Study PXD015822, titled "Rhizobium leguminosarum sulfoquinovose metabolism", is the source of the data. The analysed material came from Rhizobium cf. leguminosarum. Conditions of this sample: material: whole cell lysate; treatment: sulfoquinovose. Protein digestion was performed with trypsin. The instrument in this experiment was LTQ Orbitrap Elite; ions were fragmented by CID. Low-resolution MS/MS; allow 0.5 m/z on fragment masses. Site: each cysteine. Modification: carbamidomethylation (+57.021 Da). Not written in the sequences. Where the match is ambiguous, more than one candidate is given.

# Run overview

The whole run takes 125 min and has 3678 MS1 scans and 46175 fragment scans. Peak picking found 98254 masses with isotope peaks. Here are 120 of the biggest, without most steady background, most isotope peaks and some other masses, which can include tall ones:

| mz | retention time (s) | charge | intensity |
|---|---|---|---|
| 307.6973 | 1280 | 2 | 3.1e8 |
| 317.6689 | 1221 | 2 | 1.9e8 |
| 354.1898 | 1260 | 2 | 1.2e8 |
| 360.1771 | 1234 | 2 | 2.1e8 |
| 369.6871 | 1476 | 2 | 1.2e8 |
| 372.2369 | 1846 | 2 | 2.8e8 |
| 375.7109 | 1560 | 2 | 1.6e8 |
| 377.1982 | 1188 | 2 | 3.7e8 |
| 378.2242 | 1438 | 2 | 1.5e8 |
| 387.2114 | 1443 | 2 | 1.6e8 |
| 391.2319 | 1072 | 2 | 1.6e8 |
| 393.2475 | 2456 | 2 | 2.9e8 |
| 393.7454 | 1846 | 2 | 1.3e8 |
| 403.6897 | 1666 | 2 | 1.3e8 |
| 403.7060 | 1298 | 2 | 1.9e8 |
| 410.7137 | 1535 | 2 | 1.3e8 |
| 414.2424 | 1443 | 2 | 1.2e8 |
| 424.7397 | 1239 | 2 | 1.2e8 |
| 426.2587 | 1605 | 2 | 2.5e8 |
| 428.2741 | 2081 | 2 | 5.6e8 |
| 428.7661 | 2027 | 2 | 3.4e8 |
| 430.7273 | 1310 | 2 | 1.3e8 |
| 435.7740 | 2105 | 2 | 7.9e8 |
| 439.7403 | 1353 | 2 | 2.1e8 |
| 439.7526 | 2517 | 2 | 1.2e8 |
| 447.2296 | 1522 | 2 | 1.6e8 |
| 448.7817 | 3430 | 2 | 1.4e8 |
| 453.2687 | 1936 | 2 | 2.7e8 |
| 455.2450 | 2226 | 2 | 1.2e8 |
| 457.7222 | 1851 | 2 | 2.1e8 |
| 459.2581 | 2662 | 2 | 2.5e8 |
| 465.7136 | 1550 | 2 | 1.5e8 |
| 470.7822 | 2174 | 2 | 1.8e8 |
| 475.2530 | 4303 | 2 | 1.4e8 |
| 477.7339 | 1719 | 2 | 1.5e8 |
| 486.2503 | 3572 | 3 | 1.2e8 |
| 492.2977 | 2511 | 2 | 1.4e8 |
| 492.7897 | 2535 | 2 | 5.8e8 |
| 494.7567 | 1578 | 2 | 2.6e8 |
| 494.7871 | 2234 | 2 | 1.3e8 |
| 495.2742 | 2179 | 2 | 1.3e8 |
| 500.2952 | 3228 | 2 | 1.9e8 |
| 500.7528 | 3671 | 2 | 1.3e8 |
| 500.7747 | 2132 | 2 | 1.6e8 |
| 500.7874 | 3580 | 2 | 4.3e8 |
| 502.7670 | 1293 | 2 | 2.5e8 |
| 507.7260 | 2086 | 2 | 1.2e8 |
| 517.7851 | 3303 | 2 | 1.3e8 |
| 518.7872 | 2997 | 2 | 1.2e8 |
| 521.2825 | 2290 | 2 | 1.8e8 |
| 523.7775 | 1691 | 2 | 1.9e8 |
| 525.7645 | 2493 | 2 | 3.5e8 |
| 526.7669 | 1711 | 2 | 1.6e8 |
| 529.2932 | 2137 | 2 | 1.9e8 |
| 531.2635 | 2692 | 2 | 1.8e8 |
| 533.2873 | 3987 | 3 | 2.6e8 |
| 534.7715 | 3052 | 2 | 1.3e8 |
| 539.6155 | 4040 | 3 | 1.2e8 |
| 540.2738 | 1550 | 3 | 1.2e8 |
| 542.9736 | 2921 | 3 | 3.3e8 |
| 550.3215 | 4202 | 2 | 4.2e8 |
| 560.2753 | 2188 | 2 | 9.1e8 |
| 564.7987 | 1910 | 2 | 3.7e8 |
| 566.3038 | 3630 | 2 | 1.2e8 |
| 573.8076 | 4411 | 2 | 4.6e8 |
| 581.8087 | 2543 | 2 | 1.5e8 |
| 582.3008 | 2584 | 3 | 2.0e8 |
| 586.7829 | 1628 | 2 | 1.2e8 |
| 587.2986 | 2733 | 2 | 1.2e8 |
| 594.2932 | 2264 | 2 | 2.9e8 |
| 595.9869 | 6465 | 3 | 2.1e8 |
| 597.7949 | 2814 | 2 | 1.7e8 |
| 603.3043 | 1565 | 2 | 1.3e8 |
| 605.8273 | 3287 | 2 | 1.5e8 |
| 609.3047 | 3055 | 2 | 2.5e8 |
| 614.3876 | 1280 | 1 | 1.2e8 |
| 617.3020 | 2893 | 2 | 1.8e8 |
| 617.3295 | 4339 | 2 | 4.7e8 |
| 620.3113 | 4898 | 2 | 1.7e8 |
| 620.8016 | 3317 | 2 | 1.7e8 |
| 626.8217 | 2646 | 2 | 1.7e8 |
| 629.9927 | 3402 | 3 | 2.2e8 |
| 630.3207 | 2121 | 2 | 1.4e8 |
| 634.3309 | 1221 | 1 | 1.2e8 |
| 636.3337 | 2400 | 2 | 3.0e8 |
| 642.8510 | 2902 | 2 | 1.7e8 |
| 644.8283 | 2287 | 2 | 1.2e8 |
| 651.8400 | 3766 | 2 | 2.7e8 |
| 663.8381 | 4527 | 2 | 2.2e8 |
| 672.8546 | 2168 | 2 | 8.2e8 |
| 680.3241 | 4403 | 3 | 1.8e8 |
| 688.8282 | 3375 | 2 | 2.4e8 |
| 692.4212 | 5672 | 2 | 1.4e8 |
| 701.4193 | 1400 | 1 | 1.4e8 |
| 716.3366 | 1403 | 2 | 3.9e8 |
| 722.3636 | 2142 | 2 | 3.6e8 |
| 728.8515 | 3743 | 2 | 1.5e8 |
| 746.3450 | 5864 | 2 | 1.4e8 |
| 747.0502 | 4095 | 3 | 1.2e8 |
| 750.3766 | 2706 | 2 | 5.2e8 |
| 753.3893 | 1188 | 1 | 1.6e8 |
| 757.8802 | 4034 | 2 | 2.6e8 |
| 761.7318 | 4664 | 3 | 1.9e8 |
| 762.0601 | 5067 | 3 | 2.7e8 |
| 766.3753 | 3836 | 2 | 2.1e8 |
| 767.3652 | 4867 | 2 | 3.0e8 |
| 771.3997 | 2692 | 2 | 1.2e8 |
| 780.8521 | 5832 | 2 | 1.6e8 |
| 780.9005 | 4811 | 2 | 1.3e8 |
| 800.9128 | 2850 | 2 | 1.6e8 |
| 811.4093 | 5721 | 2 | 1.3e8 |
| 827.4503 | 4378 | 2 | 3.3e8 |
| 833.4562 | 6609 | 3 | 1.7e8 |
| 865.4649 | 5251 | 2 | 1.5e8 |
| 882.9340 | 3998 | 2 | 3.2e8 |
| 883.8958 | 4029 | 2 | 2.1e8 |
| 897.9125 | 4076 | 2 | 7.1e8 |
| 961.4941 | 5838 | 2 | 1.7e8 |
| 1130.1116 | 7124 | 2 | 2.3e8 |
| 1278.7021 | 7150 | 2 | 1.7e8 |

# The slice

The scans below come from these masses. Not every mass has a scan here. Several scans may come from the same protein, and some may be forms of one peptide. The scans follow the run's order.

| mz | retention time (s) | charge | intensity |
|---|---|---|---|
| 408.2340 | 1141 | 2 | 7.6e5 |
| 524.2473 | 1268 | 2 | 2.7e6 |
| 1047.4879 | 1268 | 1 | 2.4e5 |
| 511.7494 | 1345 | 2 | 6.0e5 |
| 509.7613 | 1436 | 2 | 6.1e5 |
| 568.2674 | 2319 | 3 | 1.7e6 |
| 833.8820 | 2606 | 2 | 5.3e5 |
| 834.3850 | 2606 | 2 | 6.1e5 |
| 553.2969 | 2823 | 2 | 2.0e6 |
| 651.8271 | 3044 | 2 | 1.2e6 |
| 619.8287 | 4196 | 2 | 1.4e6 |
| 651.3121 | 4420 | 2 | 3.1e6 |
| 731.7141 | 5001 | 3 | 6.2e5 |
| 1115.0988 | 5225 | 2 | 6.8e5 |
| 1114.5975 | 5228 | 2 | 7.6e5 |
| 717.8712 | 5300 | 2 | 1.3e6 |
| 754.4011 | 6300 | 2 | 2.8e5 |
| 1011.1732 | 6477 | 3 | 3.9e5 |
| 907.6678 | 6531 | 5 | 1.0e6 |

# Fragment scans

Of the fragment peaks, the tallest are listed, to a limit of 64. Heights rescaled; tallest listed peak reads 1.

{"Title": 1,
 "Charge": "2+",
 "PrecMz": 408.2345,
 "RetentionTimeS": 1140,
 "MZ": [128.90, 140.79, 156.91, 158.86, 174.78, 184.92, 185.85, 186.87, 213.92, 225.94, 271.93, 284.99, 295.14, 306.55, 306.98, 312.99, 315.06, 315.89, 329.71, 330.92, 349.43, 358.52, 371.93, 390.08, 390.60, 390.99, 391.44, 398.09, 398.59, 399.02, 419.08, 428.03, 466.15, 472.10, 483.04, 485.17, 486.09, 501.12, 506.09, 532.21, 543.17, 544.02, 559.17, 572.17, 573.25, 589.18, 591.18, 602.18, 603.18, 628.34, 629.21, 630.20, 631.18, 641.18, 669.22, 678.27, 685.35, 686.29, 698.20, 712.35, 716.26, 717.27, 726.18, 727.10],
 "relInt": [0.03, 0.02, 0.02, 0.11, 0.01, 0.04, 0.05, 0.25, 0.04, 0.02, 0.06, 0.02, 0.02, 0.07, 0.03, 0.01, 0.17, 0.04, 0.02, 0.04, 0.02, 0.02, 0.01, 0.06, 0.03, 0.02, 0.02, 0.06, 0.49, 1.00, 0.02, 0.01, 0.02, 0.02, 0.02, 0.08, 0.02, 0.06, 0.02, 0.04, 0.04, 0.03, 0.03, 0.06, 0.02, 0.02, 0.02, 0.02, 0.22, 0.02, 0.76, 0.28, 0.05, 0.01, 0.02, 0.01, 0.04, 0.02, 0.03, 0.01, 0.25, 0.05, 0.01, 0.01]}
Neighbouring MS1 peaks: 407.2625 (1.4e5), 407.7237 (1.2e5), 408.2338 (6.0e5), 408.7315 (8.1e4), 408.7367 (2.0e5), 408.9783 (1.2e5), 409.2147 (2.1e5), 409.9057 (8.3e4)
Matches:
#1 VSGSGLPAK: 0.65
#2 VSGSGIPAK: 0.30
These differ only by I and L, which have the same mass.
From: Helix-turn-helix transcriptional regulator (HLI17_15690, A0A7Y2W6I5, Rhizobium laguerreae)
Ion assignments (first sequence): 399.02 is precursor-H2O++ | 629.21 is y_7 | 630.20 is y_7 isotope | 716.26 is y_8 | 186.87 is b_2 | 315.06 is y_3 | 158.86 is a_2 | 485.17 is y_5 | 572.17 is y_6 | 501.12 is b_6 | 717.27 is y_8 isotope | 698.20 is y_8-H2O | 573.25 is y_6 isotope | 358.52 is y_8++ | 483.04 is b_6-H2O | 486.09 is y_5 isotope

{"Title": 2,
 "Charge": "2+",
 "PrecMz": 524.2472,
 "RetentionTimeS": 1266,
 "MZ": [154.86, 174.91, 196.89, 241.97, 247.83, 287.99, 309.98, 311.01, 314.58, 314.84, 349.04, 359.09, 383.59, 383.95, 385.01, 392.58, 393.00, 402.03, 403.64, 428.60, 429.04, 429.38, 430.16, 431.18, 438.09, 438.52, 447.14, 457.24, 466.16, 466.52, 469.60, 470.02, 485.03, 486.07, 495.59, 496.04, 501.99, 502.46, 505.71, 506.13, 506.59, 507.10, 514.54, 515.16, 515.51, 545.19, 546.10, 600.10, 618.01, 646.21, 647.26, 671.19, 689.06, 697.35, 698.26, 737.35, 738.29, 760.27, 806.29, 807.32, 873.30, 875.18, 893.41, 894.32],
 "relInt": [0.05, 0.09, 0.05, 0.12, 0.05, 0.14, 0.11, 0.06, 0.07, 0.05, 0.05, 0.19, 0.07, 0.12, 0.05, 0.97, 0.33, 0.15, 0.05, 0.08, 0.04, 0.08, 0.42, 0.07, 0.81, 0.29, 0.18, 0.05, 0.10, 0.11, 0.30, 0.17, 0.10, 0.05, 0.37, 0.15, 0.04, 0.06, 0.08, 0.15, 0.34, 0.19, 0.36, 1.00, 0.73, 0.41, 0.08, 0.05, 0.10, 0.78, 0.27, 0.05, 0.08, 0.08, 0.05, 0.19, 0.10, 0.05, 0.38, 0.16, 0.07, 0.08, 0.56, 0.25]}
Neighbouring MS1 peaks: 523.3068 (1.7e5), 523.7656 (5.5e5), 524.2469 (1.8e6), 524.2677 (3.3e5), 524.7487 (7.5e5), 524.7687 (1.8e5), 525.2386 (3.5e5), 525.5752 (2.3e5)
Matches:
#1 GPSCTDAALR: 0.99
From: Disulfide bond formation protein B (A4U53_22425, A0A179BSE6, Rhizobium leguminosarum)
Ion assignments: 515.16 is precursor-H2O++ | 646.21 is y_6 | 893.41 is y_8 | 430.16 is y_4 | 545.19 is y_5 | 806.29 is y_7 | 495.59 is y_9++ | 647.26 is y_6 isotope | 894.32 is y_8 isotope | 359.09 is y_3 | 447.14 is y_8++ | 807.32 is y_7 isotope | 402.03 is b_4 | 287.99 is y_2 | 383.95 is b_4-H2O | 241.97 is b_3 | 485.03 is b_5-H2O | 618.01 is b_6 | 174.91 is y_1 | 546.10 is y_5 isotope | 689.06 is b_7 | 431.18 is y_4 isotope | 873.30 is b_9 | 760.27 is b_8 | 403.64 is y_7++ | 154.86 is b_2 | 671.19 is b_7-H2O | 600.10 is b_6-H2O

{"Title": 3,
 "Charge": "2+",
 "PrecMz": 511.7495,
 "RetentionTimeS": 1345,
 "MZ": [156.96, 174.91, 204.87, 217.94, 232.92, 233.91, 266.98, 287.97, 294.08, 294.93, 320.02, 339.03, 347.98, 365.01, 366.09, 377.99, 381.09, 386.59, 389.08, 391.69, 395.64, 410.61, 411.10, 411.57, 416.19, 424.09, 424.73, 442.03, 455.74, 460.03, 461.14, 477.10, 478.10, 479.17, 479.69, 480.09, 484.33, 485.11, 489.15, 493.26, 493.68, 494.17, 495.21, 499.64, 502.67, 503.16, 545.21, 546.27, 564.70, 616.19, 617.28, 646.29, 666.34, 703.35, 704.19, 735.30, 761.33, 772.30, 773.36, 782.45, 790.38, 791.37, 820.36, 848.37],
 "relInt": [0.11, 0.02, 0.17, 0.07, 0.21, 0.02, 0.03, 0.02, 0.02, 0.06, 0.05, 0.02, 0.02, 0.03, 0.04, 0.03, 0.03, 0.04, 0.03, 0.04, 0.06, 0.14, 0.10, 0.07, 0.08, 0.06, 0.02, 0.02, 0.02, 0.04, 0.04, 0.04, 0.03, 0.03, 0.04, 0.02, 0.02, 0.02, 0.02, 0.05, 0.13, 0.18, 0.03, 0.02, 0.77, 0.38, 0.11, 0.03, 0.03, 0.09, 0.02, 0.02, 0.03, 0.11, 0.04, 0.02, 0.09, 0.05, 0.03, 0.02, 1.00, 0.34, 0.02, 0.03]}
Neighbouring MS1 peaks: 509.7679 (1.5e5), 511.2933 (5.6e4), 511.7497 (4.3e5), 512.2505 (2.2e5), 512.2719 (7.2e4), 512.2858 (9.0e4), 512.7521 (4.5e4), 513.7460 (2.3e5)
Matches:
#1 TMSSAEQLR: 0.99
From: Helix-turn-helix transcriptional regulator (HLI17_15690, A0A7Y2W6I5, Rhizobium laguerreae)
Ion assignments: 790.38 is y_7 | 502.67 is precursor-H2O++ | 791.37 is y_7 isotope | 232.92 is b_2 | 703.35 is y_6 | 545.21 is y_4 | 156.96 is y_1-H2O | 616.19 is y_5 | 416.19 is y_3 | 772.30 is y_7-H2O | 320.02 is b_3 | 460.03 is b_5-H2O | 704.19 is y_6 isotope | 848.37 is b_8 | 546.27 is y_4 isotope | 389.08 is b_4-H2O | 735.30 is b_7 | 617.28 is y_5 isotope

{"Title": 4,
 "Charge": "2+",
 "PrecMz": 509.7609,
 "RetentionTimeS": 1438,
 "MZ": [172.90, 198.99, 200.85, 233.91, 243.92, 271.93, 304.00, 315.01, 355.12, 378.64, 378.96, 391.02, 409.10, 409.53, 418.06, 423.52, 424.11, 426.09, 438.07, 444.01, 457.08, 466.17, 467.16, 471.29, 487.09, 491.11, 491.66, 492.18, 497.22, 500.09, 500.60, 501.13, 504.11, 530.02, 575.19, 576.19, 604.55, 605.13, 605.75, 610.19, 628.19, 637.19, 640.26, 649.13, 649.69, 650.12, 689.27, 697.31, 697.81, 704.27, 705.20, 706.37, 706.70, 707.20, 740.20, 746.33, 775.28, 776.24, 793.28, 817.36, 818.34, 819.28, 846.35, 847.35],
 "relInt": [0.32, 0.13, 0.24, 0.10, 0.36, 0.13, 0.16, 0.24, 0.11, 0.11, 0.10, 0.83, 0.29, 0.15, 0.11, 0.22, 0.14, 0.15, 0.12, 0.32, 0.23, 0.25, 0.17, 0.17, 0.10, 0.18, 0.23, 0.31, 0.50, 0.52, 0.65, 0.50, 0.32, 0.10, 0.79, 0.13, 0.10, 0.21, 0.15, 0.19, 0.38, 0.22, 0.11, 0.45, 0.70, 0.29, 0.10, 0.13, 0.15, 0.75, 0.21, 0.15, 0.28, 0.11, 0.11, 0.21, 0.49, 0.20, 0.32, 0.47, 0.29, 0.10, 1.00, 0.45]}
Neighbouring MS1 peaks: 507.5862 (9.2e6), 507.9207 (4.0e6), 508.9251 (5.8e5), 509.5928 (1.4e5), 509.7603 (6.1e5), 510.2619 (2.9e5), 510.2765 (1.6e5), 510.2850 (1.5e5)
Matches:
#1 TAAAEALSER: 0.99
From: Helix-turn-helix transcriptional regulator (HLI17_15690, A0A7Y2W6I5, Rhizobium laguerreae)
Ion assignments: 846.35 is y_8 | 391.02 is y_3 | 575.19 is y_5 | 704.27 is y_6 | 500.60 is precursor-H2O++ | 775.28 is y_7 | 847.35 is y_8 isotope | 628.19 is b_7 | 243.92 is b_3 | 444.01 is b_5 | 504.11 is y_4 | 172.90 is b_2 | 315.01 is b_4 | 705.20 is y_6 isotope | 776.24 is y_7 isotope | 610.19 is b_7-H2O | 304.00 is y_2 | 426.09 is b_5-H2O | 576.19 is y_5 isotope | 697.31 is b_8-H2O | 487.09 is y_4-NH3 or a_6

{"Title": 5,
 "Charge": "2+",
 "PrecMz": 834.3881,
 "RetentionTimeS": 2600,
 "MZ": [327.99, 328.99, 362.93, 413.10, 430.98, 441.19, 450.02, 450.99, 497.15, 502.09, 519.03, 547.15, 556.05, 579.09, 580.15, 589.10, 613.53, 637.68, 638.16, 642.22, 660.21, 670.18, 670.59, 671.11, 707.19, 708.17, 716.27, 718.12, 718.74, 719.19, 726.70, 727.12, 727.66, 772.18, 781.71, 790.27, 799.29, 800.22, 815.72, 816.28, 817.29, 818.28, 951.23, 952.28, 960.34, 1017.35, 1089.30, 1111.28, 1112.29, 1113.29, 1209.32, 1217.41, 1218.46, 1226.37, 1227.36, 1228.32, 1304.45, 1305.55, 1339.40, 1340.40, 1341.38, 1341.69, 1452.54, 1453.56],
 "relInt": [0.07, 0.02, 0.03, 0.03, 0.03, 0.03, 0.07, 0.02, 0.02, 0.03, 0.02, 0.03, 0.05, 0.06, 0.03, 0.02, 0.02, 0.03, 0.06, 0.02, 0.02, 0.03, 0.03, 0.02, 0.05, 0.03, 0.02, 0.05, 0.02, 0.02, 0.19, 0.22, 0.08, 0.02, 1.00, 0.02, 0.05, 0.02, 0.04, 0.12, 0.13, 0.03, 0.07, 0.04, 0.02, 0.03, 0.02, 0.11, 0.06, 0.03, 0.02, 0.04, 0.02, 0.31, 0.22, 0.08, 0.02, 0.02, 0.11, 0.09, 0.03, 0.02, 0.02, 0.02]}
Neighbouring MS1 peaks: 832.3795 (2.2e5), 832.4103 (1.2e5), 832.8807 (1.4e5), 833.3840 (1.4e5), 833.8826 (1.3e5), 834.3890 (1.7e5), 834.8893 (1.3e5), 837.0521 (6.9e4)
Matches:
#1 TLLIDCDEQESSTR as its M+1 isotope: 0.90
From: AAA family ATPase (GUK36_35730, A0A6P0DNK6, Rhizobium leguminosarum)
Ion assignments: 1226.37 is y_10 | 1227.36 is y_10 isotope | 727.12 is y_12++ | 1339.40 is y_11 | 1111.28 is y_9 | 1340.40 is y_11 isotope | 327.99 is b_3 | 450.02 is y_4 | 951.23 is y_8 | 579.09 is y_5 | 1112.29 is y_9 isotope | 707.19 is y_6 | 952.28 is y_8 isotope | 1217.41 is b_10 | 413.10 is a_4 | 441.19 is b_4 | 362.93 is y_3 | 670.18 is y_11++ | 708.17 is y_6 isotope | 580.15 is y_5 isotope | 960.34 is b_8 | 1452.54 is y_12 | 1453.56 is y_12 isotope | 1305.55 is b_11 isotope | 1304.45 is b_11 | 1218.46 is b_10 isotope | 716.27 is b_6 | 450.99 is y_4 isotope | 1209.32 is y_10-NH3

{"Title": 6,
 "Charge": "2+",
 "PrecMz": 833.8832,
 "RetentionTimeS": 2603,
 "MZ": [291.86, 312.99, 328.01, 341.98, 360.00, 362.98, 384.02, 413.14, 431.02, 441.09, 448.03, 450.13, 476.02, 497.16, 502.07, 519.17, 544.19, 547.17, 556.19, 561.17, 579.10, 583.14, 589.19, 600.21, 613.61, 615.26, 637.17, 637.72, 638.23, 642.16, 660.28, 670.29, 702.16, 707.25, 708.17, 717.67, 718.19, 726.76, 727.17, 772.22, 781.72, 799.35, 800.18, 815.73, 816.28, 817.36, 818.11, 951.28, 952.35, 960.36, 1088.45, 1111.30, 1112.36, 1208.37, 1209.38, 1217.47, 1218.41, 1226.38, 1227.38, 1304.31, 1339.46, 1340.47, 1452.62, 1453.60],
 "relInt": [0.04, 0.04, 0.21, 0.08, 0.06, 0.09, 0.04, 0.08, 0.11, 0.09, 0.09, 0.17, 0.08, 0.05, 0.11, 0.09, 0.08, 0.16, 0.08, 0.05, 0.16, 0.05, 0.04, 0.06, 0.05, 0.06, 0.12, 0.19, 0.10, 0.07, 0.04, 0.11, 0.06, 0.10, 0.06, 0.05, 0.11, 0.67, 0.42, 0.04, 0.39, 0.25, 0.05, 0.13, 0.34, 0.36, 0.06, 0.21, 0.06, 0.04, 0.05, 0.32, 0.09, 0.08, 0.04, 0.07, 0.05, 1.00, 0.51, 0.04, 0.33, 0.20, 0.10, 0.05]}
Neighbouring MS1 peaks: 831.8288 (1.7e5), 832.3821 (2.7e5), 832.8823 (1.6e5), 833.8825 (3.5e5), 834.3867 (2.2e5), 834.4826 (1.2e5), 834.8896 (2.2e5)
Matches:
#1 TLLIDCDEQESSTR: 0.99
From: AAA family ATPase (GUK36_35730, A0A6P0DNK6, Rhizobium leguminosarum)
Ion assignments: 1226.38 is y_10 | 726.76 is y_12++ | 1227.38 is y_10 isotope | 1339.46 is y_11 | 1111.30 is y_9 | 328.01 is b_3 | 951.28 is y_8 | 1340.47 is y_11 isotope | 450.13 is y_4 | 547.17 is y_9-H2O++ | 579.10 is y_5 | 670.29 is y_11++ | 1452.62 is y_12 | 707.25 is y_6 | 441.09 is b_4 | 362.98 is y_3 | 1112.36 is y_9 isotope | 413.14 is a_4 | 556.19 is b_5 or y_9++ | 1208.37 is y_10-H2O | 476.02 is y_8++ | 1217.47 is b_10 | 952.35 is y_8 isotope | 708.17 is y_6 isotope | 1453.60 is y_12 isotope | 561.17 is y_5-H2O | 613.61 is y_10++ | 1088.45 is b_9 | 1218.41 is b_10 isotope | 960.36 is b_8

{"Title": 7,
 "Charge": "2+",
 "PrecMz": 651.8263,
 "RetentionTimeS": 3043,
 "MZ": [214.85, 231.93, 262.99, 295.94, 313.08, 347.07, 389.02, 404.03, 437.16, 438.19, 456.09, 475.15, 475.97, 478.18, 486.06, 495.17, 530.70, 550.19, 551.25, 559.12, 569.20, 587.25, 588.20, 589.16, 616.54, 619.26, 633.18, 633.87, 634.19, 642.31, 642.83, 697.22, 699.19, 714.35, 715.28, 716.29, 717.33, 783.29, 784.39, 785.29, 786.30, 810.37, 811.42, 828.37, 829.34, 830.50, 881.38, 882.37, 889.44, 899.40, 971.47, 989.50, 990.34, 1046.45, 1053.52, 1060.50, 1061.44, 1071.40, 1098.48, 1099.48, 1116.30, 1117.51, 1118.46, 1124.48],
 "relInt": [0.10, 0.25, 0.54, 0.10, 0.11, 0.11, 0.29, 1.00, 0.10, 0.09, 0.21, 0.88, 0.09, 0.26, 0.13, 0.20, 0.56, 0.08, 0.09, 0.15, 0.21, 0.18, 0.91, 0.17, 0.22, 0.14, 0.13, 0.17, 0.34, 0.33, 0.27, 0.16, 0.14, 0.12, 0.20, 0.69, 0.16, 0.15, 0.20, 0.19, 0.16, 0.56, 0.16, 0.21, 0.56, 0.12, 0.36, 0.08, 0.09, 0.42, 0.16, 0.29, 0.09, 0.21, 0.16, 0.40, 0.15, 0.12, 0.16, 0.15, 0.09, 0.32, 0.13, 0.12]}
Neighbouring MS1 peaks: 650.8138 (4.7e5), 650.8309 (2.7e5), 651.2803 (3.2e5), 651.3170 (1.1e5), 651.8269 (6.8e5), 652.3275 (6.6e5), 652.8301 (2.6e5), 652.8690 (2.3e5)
Matches:
#1 EIACLQLAGDGR: 0.99
From: Helix-turn-helix transcriptional regulator (HLI17_15690, A0A7Y2W6I5, Rhizobium laguerreae)
Ion assignments: 404.03 is y_4 | 588.20 is y_6 | 475.15 is y_5 | 716.29 is y_7 | 810.37 is b_7-H2O | 530.70 is y_10++ | 829.34 is y_8 | 899.40 is b_8 | 1060.50 is y_10 | 881.38 is b_8-H2O | 989.50 is y_9 | 642.83 is precursor-H2O++ | 231.93 is y_2 | 456.09 is b_4-H2O | 828.37 is b_7 | 569.20 is b_5-H2O | 495.17 is y_9++ | 715.28 is b_6 | 587.25 is b_5 | 589.16 is y_6 isotope | 1053.52 is b_10-H2O | 717.33 is y_7 isotope | 697.22 is b_6-H2O | 1061.44 is y_10 isotope | 830.50 is y_8 isotope | 1071.40 is b_10 | 347.07 is y_3 | 475.97 is y_5 isotope | 990.34 is y_9 isotope

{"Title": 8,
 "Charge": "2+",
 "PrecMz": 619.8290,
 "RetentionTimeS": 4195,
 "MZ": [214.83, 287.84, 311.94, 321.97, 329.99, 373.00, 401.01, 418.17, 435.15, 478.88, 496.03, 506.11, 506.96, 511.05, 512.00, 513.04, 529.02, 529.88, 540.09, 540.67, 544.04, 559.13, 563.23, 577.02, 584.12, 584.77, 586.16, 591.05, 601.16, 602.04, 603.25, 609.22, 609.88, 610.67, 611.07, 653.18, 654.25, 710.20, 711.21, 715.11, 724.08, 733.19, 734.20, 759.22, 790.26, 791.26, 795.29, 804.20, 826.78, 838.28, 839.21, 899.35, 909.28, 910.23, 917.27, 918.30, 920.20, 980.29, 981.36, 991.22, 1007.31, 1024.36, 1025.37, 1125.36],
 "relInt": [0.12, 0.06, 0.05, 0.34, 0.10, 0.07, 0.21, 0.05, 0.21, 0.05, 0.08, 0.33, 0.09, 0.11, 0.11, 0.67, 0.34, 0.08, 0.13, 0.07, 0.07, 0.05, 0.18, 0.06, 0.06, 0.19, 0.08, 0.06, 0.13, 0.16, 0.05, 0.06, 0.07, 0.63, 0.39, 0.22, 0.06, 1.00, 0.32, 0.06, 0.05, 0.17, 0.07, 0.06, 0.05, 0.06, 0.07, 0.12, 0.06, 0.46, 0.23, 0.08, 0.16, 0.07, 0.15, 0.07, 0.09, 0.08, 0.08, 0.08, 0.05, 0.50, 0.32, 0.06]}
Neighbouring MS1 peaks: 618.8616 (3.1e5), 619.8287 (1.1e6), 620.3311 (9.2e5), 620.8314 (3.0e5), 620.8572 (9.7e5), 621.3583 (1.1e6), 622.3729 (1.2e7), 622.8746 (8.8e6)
Matches:
#1 LTDAQGFAIFR: 0.99
From: Helix-turn-helix transcriptional regulator (HLI17_15690, A0A7Y2W6I5, Rhizobium laguerreae)
Ion assignments: 710.20 is y_6 | 513.04 is y_9++ | 610.67 is precursor-H2O++ | 1024.36 is y_9 | 838.28 is y_7 | 321.97 is y_2 | 529.02 is b_5 | 506.11 is y_4 | 1025.37 is y_9 isotope | 711.21 is y_6 isotope | 839.21 is y_7 isotope | 653.18 is y_5 | 435.15 is y_3 | 401.01 is b_4 | 563.23 is y_10++ | 733.19 is b_7 | 909.28 is y_8 | 917.27 is b_9 | 804.20 is b_8 | 214.83 is b_2 | 511.05 is b_5-H2O | 329.99 is b_3 | 506.96 is y_4 isotope | 586.16 is b_6 | 899.35 is b_9-H2O | 529.88 is b_5 isotope | 918.30 is b_9 isotope | 910.23 is y_8 isotope | 734.20 is b_7 isotope | 373.00 is a_4 | 1125.36 is y_10 | 654.25 is y_5 isotope | 715.11 is b_7-H2O | 311.94 is b_3-H2O | 1007.31 is y_9-NH3

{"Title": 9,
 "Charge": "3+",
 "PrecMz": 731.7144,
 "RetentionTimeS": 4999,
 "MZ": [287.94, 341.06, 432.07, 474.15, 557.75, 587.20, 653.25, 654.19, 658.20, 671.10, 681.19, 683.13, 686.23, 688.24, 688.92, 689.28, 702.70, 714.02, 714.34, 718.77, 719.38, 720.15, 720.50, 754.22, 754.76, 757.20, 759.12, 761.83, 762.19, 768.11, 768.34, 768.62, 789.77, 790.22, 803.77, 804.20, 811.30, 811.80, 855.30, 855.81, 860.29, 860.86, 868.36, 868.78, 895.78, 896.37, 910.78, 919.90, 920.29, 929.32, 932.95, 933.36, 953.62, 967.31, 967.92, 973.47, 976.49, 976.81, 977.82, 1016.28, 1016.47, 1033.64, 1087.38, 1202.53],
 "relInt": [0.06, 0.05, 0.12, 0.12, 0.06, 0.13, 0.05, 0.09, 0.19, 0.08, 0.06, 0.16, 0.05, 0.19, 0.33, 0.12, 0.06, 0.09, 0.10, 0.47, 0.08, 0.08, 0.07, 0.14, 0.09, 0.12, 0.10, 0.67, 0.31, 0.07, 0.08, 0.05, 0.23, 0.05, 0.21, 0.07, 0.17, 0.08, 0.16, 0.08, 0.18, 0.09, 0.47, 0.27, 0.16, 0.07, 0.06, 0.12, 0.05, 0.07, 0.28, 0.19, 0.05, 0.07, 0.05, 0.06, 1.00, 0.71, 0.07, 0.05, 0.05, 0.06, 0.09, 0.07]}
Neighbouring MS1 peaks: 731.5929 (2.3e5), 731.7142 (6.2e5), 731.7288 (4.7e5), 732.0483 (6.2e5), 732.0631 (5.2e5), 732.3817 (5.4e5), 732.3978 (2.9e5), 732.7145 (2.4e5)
Matches:
#1 GLALEMAAPGHTADSLALADLR: 0.99
From: GntR family transcriptional regulator (A4U53_05825, A0A179BEM4, Rhizobium leguminosarum)
Ion assignments: 976.49 is y_19++ | 718.77 is y_14++ | 789.77 is y_16++ | 803.77 is b_17++ | 658.20 is y_6 | 860.29 is b_18++ | 855.30 is y_17++ | 895.78 is b_19++ | 587.20 is y_5 | 919.90 is y_18++ | 474.15 is y_4 | 757.20 is b_8 | 754.76 is y_15++ | 768.34 is b_16++ | 1202.53 is b_13-H2O | 287.94 is y_2 | 973.47 is y_9 | 910.78 is y_18-H2O++ | 702.70 is b_15-H2O++ | 953.62 is b_20++ | 686.23 is b_7

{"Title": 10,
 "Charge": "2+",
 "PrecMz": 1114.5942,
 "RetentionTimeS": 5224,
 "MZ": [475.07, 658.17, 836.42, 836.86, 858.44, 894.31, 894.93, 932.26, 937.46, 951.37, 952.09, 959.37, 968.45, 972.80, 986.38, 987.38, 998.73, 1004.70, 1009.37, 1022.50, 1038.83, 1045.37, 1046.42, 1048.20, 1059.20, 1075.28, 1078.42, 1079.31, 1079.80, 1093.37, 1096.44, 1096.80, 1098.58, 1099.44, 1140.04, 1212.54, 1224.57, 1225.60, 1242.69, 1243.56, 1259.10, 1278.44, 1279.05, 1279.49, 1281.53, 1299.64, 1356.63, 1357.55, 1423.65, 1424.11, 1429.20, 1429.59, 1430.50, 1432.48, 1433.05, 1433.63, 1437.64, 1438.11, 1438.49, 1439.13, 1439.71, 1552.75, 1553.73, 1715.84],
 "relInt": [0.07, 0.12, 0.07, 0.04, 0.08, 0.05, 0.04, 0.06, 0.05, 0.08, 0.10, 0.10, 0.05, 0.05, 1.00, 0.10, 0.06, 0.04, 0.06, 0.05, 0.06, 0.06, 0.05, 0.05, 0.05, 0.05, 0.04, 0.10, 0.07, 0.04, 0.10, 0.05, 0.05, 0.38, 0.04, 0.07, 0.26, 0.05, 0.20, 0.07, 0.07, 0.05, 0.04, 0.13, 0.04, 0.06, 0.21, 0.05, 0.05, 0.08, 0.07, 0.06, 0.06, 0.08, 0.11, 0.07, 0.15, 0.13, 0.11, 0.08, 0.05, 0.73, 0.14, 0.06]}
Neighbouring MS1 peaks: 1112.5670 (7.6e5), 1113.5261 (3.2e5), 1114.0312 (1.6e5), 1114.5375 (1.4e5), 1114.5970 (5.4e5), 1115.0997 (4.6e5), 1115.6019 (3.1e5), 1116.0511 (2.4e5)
Matches:
#1 AIVAGTYPVGSILPGDTELAQR: 0.99
From: GntR family transcriptional regulator (A4U53_05825, A0A179BEM4, Rhizobium leguminosarum)
Ion assignments: 986.38 is y_9 | 1552.75 is y_15 | 1099.44 is y_10 | 1224.57 is b_13-H2O | 1356.63 is y_13 | 1242.69 is b_13 | 1437.64 is y_14-H2O | 1553.73 is y_15 isotope | 658.17 is b_7-H2O | 1079.31 is y_21++ | 987.38 is y_9 isotope | 858.44 is y_16++ | 1243.56 is b_13 isotope | 1212.54 is y_11 | 1299.64 is y_12 | 1715.84 is y_16 | 968.45 is y_9-H2O | 937.46 is y_18++ | 1022.50 is y_20++ | 1225.60 is b_13-H2O isotope | 1357.55 is y_13 isotope | 1281.53 is y_12-H2O

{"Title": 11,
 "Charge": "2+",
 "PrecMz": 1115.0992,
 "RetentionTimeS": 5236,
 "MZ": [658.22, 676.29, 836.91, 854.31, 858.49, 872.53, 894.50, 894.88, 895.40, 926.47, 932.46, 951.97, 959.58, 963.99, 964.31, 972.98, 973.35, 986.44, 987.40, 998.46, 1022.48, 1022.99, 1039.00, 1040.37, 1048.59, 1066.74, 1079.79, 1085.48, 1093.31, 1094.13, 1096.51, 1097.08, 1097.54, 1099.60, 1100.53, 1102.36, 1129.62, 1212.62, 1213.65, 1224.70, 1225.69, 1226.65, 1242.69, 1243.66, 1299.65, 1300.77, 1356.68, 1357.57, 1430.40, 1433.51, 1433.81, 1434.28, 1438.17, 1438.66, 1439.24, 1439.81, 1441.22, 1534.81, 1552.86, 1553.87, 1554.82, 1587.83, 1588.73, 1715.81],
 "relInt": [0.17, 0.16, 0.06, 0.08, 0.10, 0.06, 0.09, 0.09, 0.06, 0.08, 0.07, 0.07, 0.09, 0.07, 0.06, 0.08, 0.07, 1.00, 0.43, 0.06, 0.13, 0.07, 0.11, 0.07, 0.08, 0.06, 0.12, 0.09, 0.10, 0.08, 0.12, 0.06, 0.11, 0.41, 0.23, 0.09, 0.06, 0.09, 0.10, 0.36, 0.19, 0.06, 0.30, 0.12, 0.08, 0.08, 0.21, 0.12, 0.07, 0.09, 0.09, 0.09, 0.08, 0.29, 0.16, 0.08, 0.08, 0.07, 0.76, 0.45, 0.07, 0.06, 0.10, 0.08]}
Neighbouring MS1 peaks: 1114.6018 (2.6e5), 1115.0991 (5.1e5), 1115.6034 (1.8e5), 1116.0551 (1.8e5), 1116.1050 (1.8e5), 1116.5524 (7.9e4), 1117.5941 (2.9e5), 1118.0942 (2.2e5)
Matches:
#1 AIVAGTYPVGSILPGDTELAQR as its M+1 isotope: 0.90
From: GntR family transcriptional regulator (A4U53_05825, A0A179BEM4, Rhizobium leguminosarum)
Ion assignments: 986.44 is y_9 | 1552.86 is y_15 | 1553.87 is y_15 isotope | 987.40 is y_9 isotope | 1099.60 is y_10 | 1224.70 is b_13-H2O | 1242.69 is b_13 | 1438.66 is y_14-NH3 | 1100.53 is y_10 isotope | 1356.68 is y_13 | 1225.69 is b_13-H2O isotope | 658.22 is b_7-H2O | 676.29 is b_7 | 1022.48 is y_20++ | 1243.66 is b_13 isotope | 1357.57 is y_13 isotope | 858.49 is y_16++ | 1212.62 is y_11 | 854.31 is b_9-H2O | 1715.81 is y_16 | 1299.65 is y_12 | 1300.77 is y_12 isotope | 972.98 is y_19++ | 1534.81 is y_15-H2O | 963.99 is y_19-H2O++ | 1129.62 is b_12 | 998.46 is b_11-H2O | 872.53 is b_9

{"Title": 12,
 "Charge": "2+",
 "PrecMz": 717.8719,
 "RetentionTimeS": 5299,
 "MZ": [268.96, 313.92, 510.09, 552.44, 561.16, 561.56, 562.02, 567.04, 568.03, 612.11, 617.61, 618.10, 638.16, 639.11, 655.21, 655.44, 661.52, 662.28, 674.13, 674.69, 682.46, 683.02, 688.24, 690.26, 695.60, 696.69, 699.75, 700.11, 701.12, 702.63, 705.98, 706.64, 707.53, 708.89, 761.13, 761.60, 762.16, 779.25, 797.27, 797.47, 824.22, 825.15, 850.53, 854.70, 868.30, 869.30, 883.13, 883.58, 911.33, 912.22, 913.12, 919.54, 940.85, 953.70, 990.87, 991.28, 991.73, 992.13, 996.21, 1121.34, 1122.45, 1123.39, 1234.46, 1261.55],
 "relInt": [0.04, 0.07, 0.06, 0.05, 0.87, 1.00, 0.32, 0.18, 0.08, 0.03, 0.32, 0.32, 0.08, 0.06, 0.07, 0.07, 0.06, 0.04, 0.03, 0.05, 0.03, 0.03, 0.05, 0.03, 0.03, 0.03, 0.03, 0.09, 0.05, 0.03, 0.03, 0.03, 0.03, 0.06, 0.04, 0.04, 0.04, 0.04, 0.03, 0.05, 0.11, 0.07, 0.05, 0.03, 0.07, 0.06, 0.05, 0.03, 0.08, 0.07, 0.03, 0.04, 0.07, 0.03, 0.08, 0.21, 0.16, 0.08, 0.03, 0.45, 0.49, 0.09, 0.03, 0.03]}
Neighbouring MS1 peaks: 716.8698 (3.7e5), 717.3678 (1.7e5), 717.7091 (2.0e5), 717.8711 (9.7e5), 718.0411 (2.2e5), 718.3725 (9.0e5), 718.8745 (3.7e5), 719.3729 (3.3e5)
Matches:
#1 SLLPLSWAGGYDR: 0.99
From: Helix-turn-helix transcriptional regulator (HLI17_15690, A0A7Y2W6I5, Rhizobium laguerreae)
Ion assignments: 561.56 is y_10++ | 1121.34 is y_10 | 617.61 is y_11++ | 567.04 is y_5 | 824.22 is y_7 | 638.16 is y_6 | 911.33 is y_8 | 568.03 is y_5 isotope | 313.92 is b_3 | 825.15 is y_7 isotope | 868.30 is b_8 | 510.09 is y_4 | 779.25 is b_7-H2O | 1234.46 is y_11 | 797.27 is b_7

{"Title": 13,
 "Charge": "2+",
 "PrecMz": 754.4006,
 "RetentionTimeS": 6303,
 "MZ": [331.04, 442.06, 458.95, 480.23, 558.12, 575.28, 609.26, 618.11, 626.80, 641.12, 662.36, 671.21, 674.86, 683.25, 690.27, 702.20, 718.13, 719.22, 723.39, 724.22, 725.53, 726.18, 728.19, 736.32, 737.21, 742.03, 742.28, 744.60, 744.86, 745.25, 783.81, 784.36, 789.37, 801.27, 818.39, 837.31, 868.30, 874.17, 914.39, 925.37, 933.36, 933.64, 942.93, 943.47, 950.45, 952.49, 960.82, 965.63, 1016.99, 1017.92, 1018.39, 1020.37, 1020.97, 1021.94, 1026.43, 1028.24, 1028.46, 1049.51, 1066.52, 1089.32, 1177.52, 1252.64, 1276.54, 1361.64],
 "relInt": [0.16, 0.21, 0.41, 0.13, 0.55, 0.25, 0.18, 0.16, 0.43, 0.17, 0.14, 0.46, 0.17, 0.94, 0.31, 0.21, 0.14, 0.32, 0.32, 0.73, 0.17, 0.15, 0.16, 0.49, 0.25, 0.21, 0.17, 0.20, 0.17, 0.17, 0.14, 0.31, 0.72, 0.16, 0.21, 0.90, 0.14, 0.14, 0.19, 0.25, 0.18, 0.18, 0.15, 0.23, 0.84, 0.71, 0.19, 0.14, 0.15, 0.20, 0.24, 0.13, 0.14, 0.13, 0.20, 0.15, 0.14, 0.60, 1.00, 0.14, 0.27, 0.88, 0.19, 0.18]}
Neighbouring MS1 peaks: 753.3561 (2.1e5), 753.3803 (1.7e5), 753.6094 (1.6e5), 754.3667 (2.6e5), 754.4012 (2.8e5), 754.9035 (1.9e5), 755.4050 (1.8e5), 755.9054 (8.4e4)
Matches:
#1 AAIWNYVDMIALK: 0.99
From: AAA family ATPase (GUK36_35730, A0A6P0DNK6, Rhizobium leguminosarum)
Ion assignments: 1066.52 is y_9 | 683.25 is y_11++ | 1252.64 is y_10 | 789.37 is y_7 | 952.49 is y_8 | 1049.51 is y_9-NH3 | 626.80 is y_10++ | 719.22 is b_6 | 690.27 is y_6 | 1177.52 is b_10 | 575.28 is y_5 | 702.20 is b_6-NH3 | 442.06 is b_4 | 818.39 is b_7 | 933.36 is b_8 | 1361.64 is b_12 | 745.25 is precursor-H2O++ | 801.27 is b_7-NH3 | 331.04 is y_3

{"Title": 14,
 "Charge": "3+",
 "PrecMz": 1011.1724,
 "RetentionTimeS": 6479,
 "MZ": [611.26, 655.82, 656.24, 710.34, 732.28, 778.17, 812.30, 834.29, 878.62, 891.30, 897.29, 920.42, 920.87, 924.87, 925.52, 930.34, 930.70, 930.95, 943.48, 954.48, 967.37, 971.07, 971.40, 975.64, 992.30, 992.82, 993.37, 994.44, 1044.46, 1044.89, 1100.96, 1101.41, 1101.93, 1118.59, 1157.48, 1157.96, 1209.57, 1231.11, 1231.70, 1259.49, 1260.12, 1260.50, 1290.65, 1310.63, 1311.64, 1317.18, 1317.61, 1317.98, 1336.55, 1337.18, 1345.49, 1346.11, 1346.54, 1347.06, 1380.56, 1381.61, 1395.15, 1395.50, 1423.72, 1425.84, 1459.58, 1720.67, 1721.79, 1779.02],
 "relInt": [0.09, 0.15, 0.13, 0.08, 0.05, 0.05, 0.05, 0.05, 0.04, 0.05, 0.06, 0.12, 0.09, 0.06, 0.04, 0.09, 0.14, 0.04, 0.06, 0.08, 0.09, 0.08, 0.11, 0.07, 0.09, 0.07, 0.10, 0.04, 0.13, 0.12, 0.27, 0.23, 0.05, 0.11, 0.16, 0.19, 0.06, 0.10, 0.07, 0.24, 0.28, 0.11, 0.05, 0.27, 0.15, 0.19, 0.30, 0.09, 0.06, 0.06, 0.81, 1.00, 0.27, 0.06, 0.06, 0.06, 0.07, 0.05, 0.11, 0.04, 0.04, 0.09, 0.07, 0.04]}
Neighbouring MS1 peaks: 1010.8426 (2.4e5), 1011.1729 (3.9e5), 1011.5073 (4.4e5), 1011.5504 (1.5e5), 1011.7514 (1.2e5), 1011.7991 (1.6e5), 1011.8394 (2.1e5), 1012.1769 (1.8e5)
Matches:
#1 LGAVGN(deam)GFILFTGDEIDPSSDTIVELHGR as its M+1 isotope: 0.90
From: Helix-turn-helix transcriptional regulator (HLI17_15690, A0A7Y2W6I5, Rhizobium laguerreae)
Ion assignments: 1346.11 is y_25++ | 1317.61 is y_24++ | 1260.12 is y_23++ | 1310.63 is y_12 | 1100.96 is y_20++ | 1157.96 is y_21++ | 1311.64 is y_12 isotope | 655.82 is y_12++ | 930.70 is y_26+++ | 1044.46 is y_19++ | 920.42 is y_17++ | 971.40 is y_18++ | 1231.11 is y_22++ | 1720.67 is b_17 | 611.26 is y_5 | 954.48 is y_27+++ | 710.34 is y_6 | 1721.79 is b_17 isotope | 1395.15 is y_26++ | 943.48 is b_10 | 878.62 is y_24+++ | 1425.84 is y_13 | 925.52 is b_10-H2O

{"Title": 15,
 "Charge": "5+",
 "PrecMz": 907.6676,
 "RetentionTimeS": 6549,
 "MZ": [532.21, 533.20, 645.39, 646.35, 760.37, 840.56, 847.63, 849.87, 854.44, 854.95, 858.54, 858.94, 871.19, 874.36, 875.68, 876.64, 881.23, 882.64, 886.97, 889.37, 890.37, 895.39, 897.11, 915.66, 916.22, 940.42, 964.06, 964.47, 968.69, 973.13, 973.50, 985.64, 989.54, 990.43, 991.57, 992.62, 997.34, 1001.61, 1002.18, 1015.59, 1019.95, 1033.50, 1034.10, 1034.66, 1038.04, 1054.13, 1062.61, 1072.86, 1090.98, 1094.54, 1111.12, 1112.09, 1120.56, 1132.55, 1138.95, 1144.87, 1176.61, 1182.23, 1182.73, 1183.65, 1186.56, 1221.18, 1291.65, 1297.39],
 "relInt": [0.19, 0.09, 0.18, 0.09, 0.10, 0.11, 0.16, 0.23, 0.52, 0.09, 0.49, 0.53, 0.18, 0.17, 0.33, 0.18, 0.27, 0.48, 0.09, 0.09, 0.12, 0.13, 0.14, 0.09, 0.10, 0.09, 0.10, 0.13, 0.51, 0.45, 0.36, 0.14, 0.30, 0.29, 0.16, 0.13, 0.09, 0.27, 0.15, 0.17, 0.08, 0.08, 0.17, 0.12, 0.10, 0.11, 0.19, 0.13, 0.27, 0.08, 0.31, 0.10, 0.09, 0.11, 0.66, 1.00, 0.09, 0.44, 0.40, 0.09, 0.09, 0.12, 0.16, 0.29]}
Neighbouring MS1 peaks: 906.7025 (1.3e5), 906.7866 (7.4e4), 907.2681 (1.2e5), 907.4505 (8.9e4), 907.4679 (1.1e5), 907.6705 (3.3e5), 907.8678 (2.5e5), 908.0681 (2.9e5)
Matches: not identified

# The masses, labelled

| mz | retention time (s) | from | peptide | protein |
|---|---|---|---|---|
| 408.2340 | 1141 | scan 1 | VSGSGLPAK (I or L uncertain) | Helix-turn-helix transcriptional regulator (A0A7Y2W6I5) |
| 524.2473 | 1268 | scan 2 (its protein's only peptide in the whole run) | GPSCTDAALR | Disulfide bond formation protein B (A0A179BSE6) (rests on one peptide) |
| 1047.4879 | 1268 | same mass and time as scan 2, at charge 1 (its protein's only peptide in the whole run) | GPSCTDAALR | Disulfide bond formation protein B (A0A179BSE6) (rests on one peptide) |
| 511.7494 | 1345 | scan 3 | TMSSAEQLR | Helix-turn-helix transcriptional regulator (A0A7Y2W6I5) |
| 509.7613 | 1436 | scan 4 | TAAAEALSER | Helix-turn-helix transcriptional regulator (A0A7Y2W6I5) |
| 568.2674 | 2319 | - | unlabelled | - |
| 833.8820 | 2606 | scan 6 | TLLIDCDEQESSTR | AAA family ATPase (A0A6P0DNK6) |
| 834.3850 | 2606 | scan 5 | TLLIDCDEQESSTR as its M+1 isotope | AAA family ATPase (A0A6P0DNK6) |
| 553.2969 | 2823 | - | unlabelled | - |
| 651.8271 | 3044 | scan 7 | EIACLQLAGDGR | Helix-turn-helix transcriptional regulator (A0A7Y2W6I5) |
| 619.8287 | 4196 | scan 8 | LTDAQGFAIFR | Helix-turn-helix transcriptional regulator (A0A7Y2W6I5) |
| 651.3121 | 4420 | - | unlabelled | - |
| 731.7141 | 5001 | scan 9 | GLALEMAAPGHTADSLALADLR | GntR family transcriptional regulator (A0A179BEM4) |
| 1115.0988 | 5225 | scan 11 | AIVAGTYPVGSILPGDTELAQR as its M+1 isotope | GntR family transcriptional regulator (A0A179BEM4) |
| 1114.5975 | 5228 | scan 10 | AIVAGTYPVGSILPGDTELAQR | GntR family transcriptional regulator (A0A179BEM4) |
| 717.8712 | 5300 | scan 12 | SLLPLSWAGGYDR | Helix-turn-helix transcriptional regulator (A0A7Y2W6I5) |
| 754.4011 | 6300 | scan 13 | AAIWNYVDMIALK | AAA family ATPase (A0A6P0DNK6) |
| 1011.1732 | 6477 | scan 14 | LGAVGN(deam)GFILFTGDEIDPSSDTIVELHGR as its M+1 isotope | Helix-turn-helix transcriptional regulator (A0A7Y2W6I5) |
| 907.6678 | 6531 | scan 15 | unlabelled | - |

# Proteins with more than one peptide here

- Scans 1, 3, 4, 7, 8, 12 and 14: 7 peptides of Helix-turn-helix transcriptional regulator (HLI17_15690, A0A7Y2W6I5, Rhizobium laguerreae). These scans cover residues 8-16, 39-58, 94-106, 137-165 and 181-202 of its 248 residues.
- Scans 5, 6 and 13: 2 peptides of AAA family ATPase (GUK36_35730, A0A6P0DNK6, Rhizobium leguminosarum). These scans cover residues 44-57 and 156-168 of its 256 residues.
- Scans 9, 10 and 11: 2 peptides of GntR family transcriptional regulator (A4U53_05825, A0A179BEM4, Rhizobium leguminosarum). These scans cover residues 29-50 and 140-161 of its 261 residues.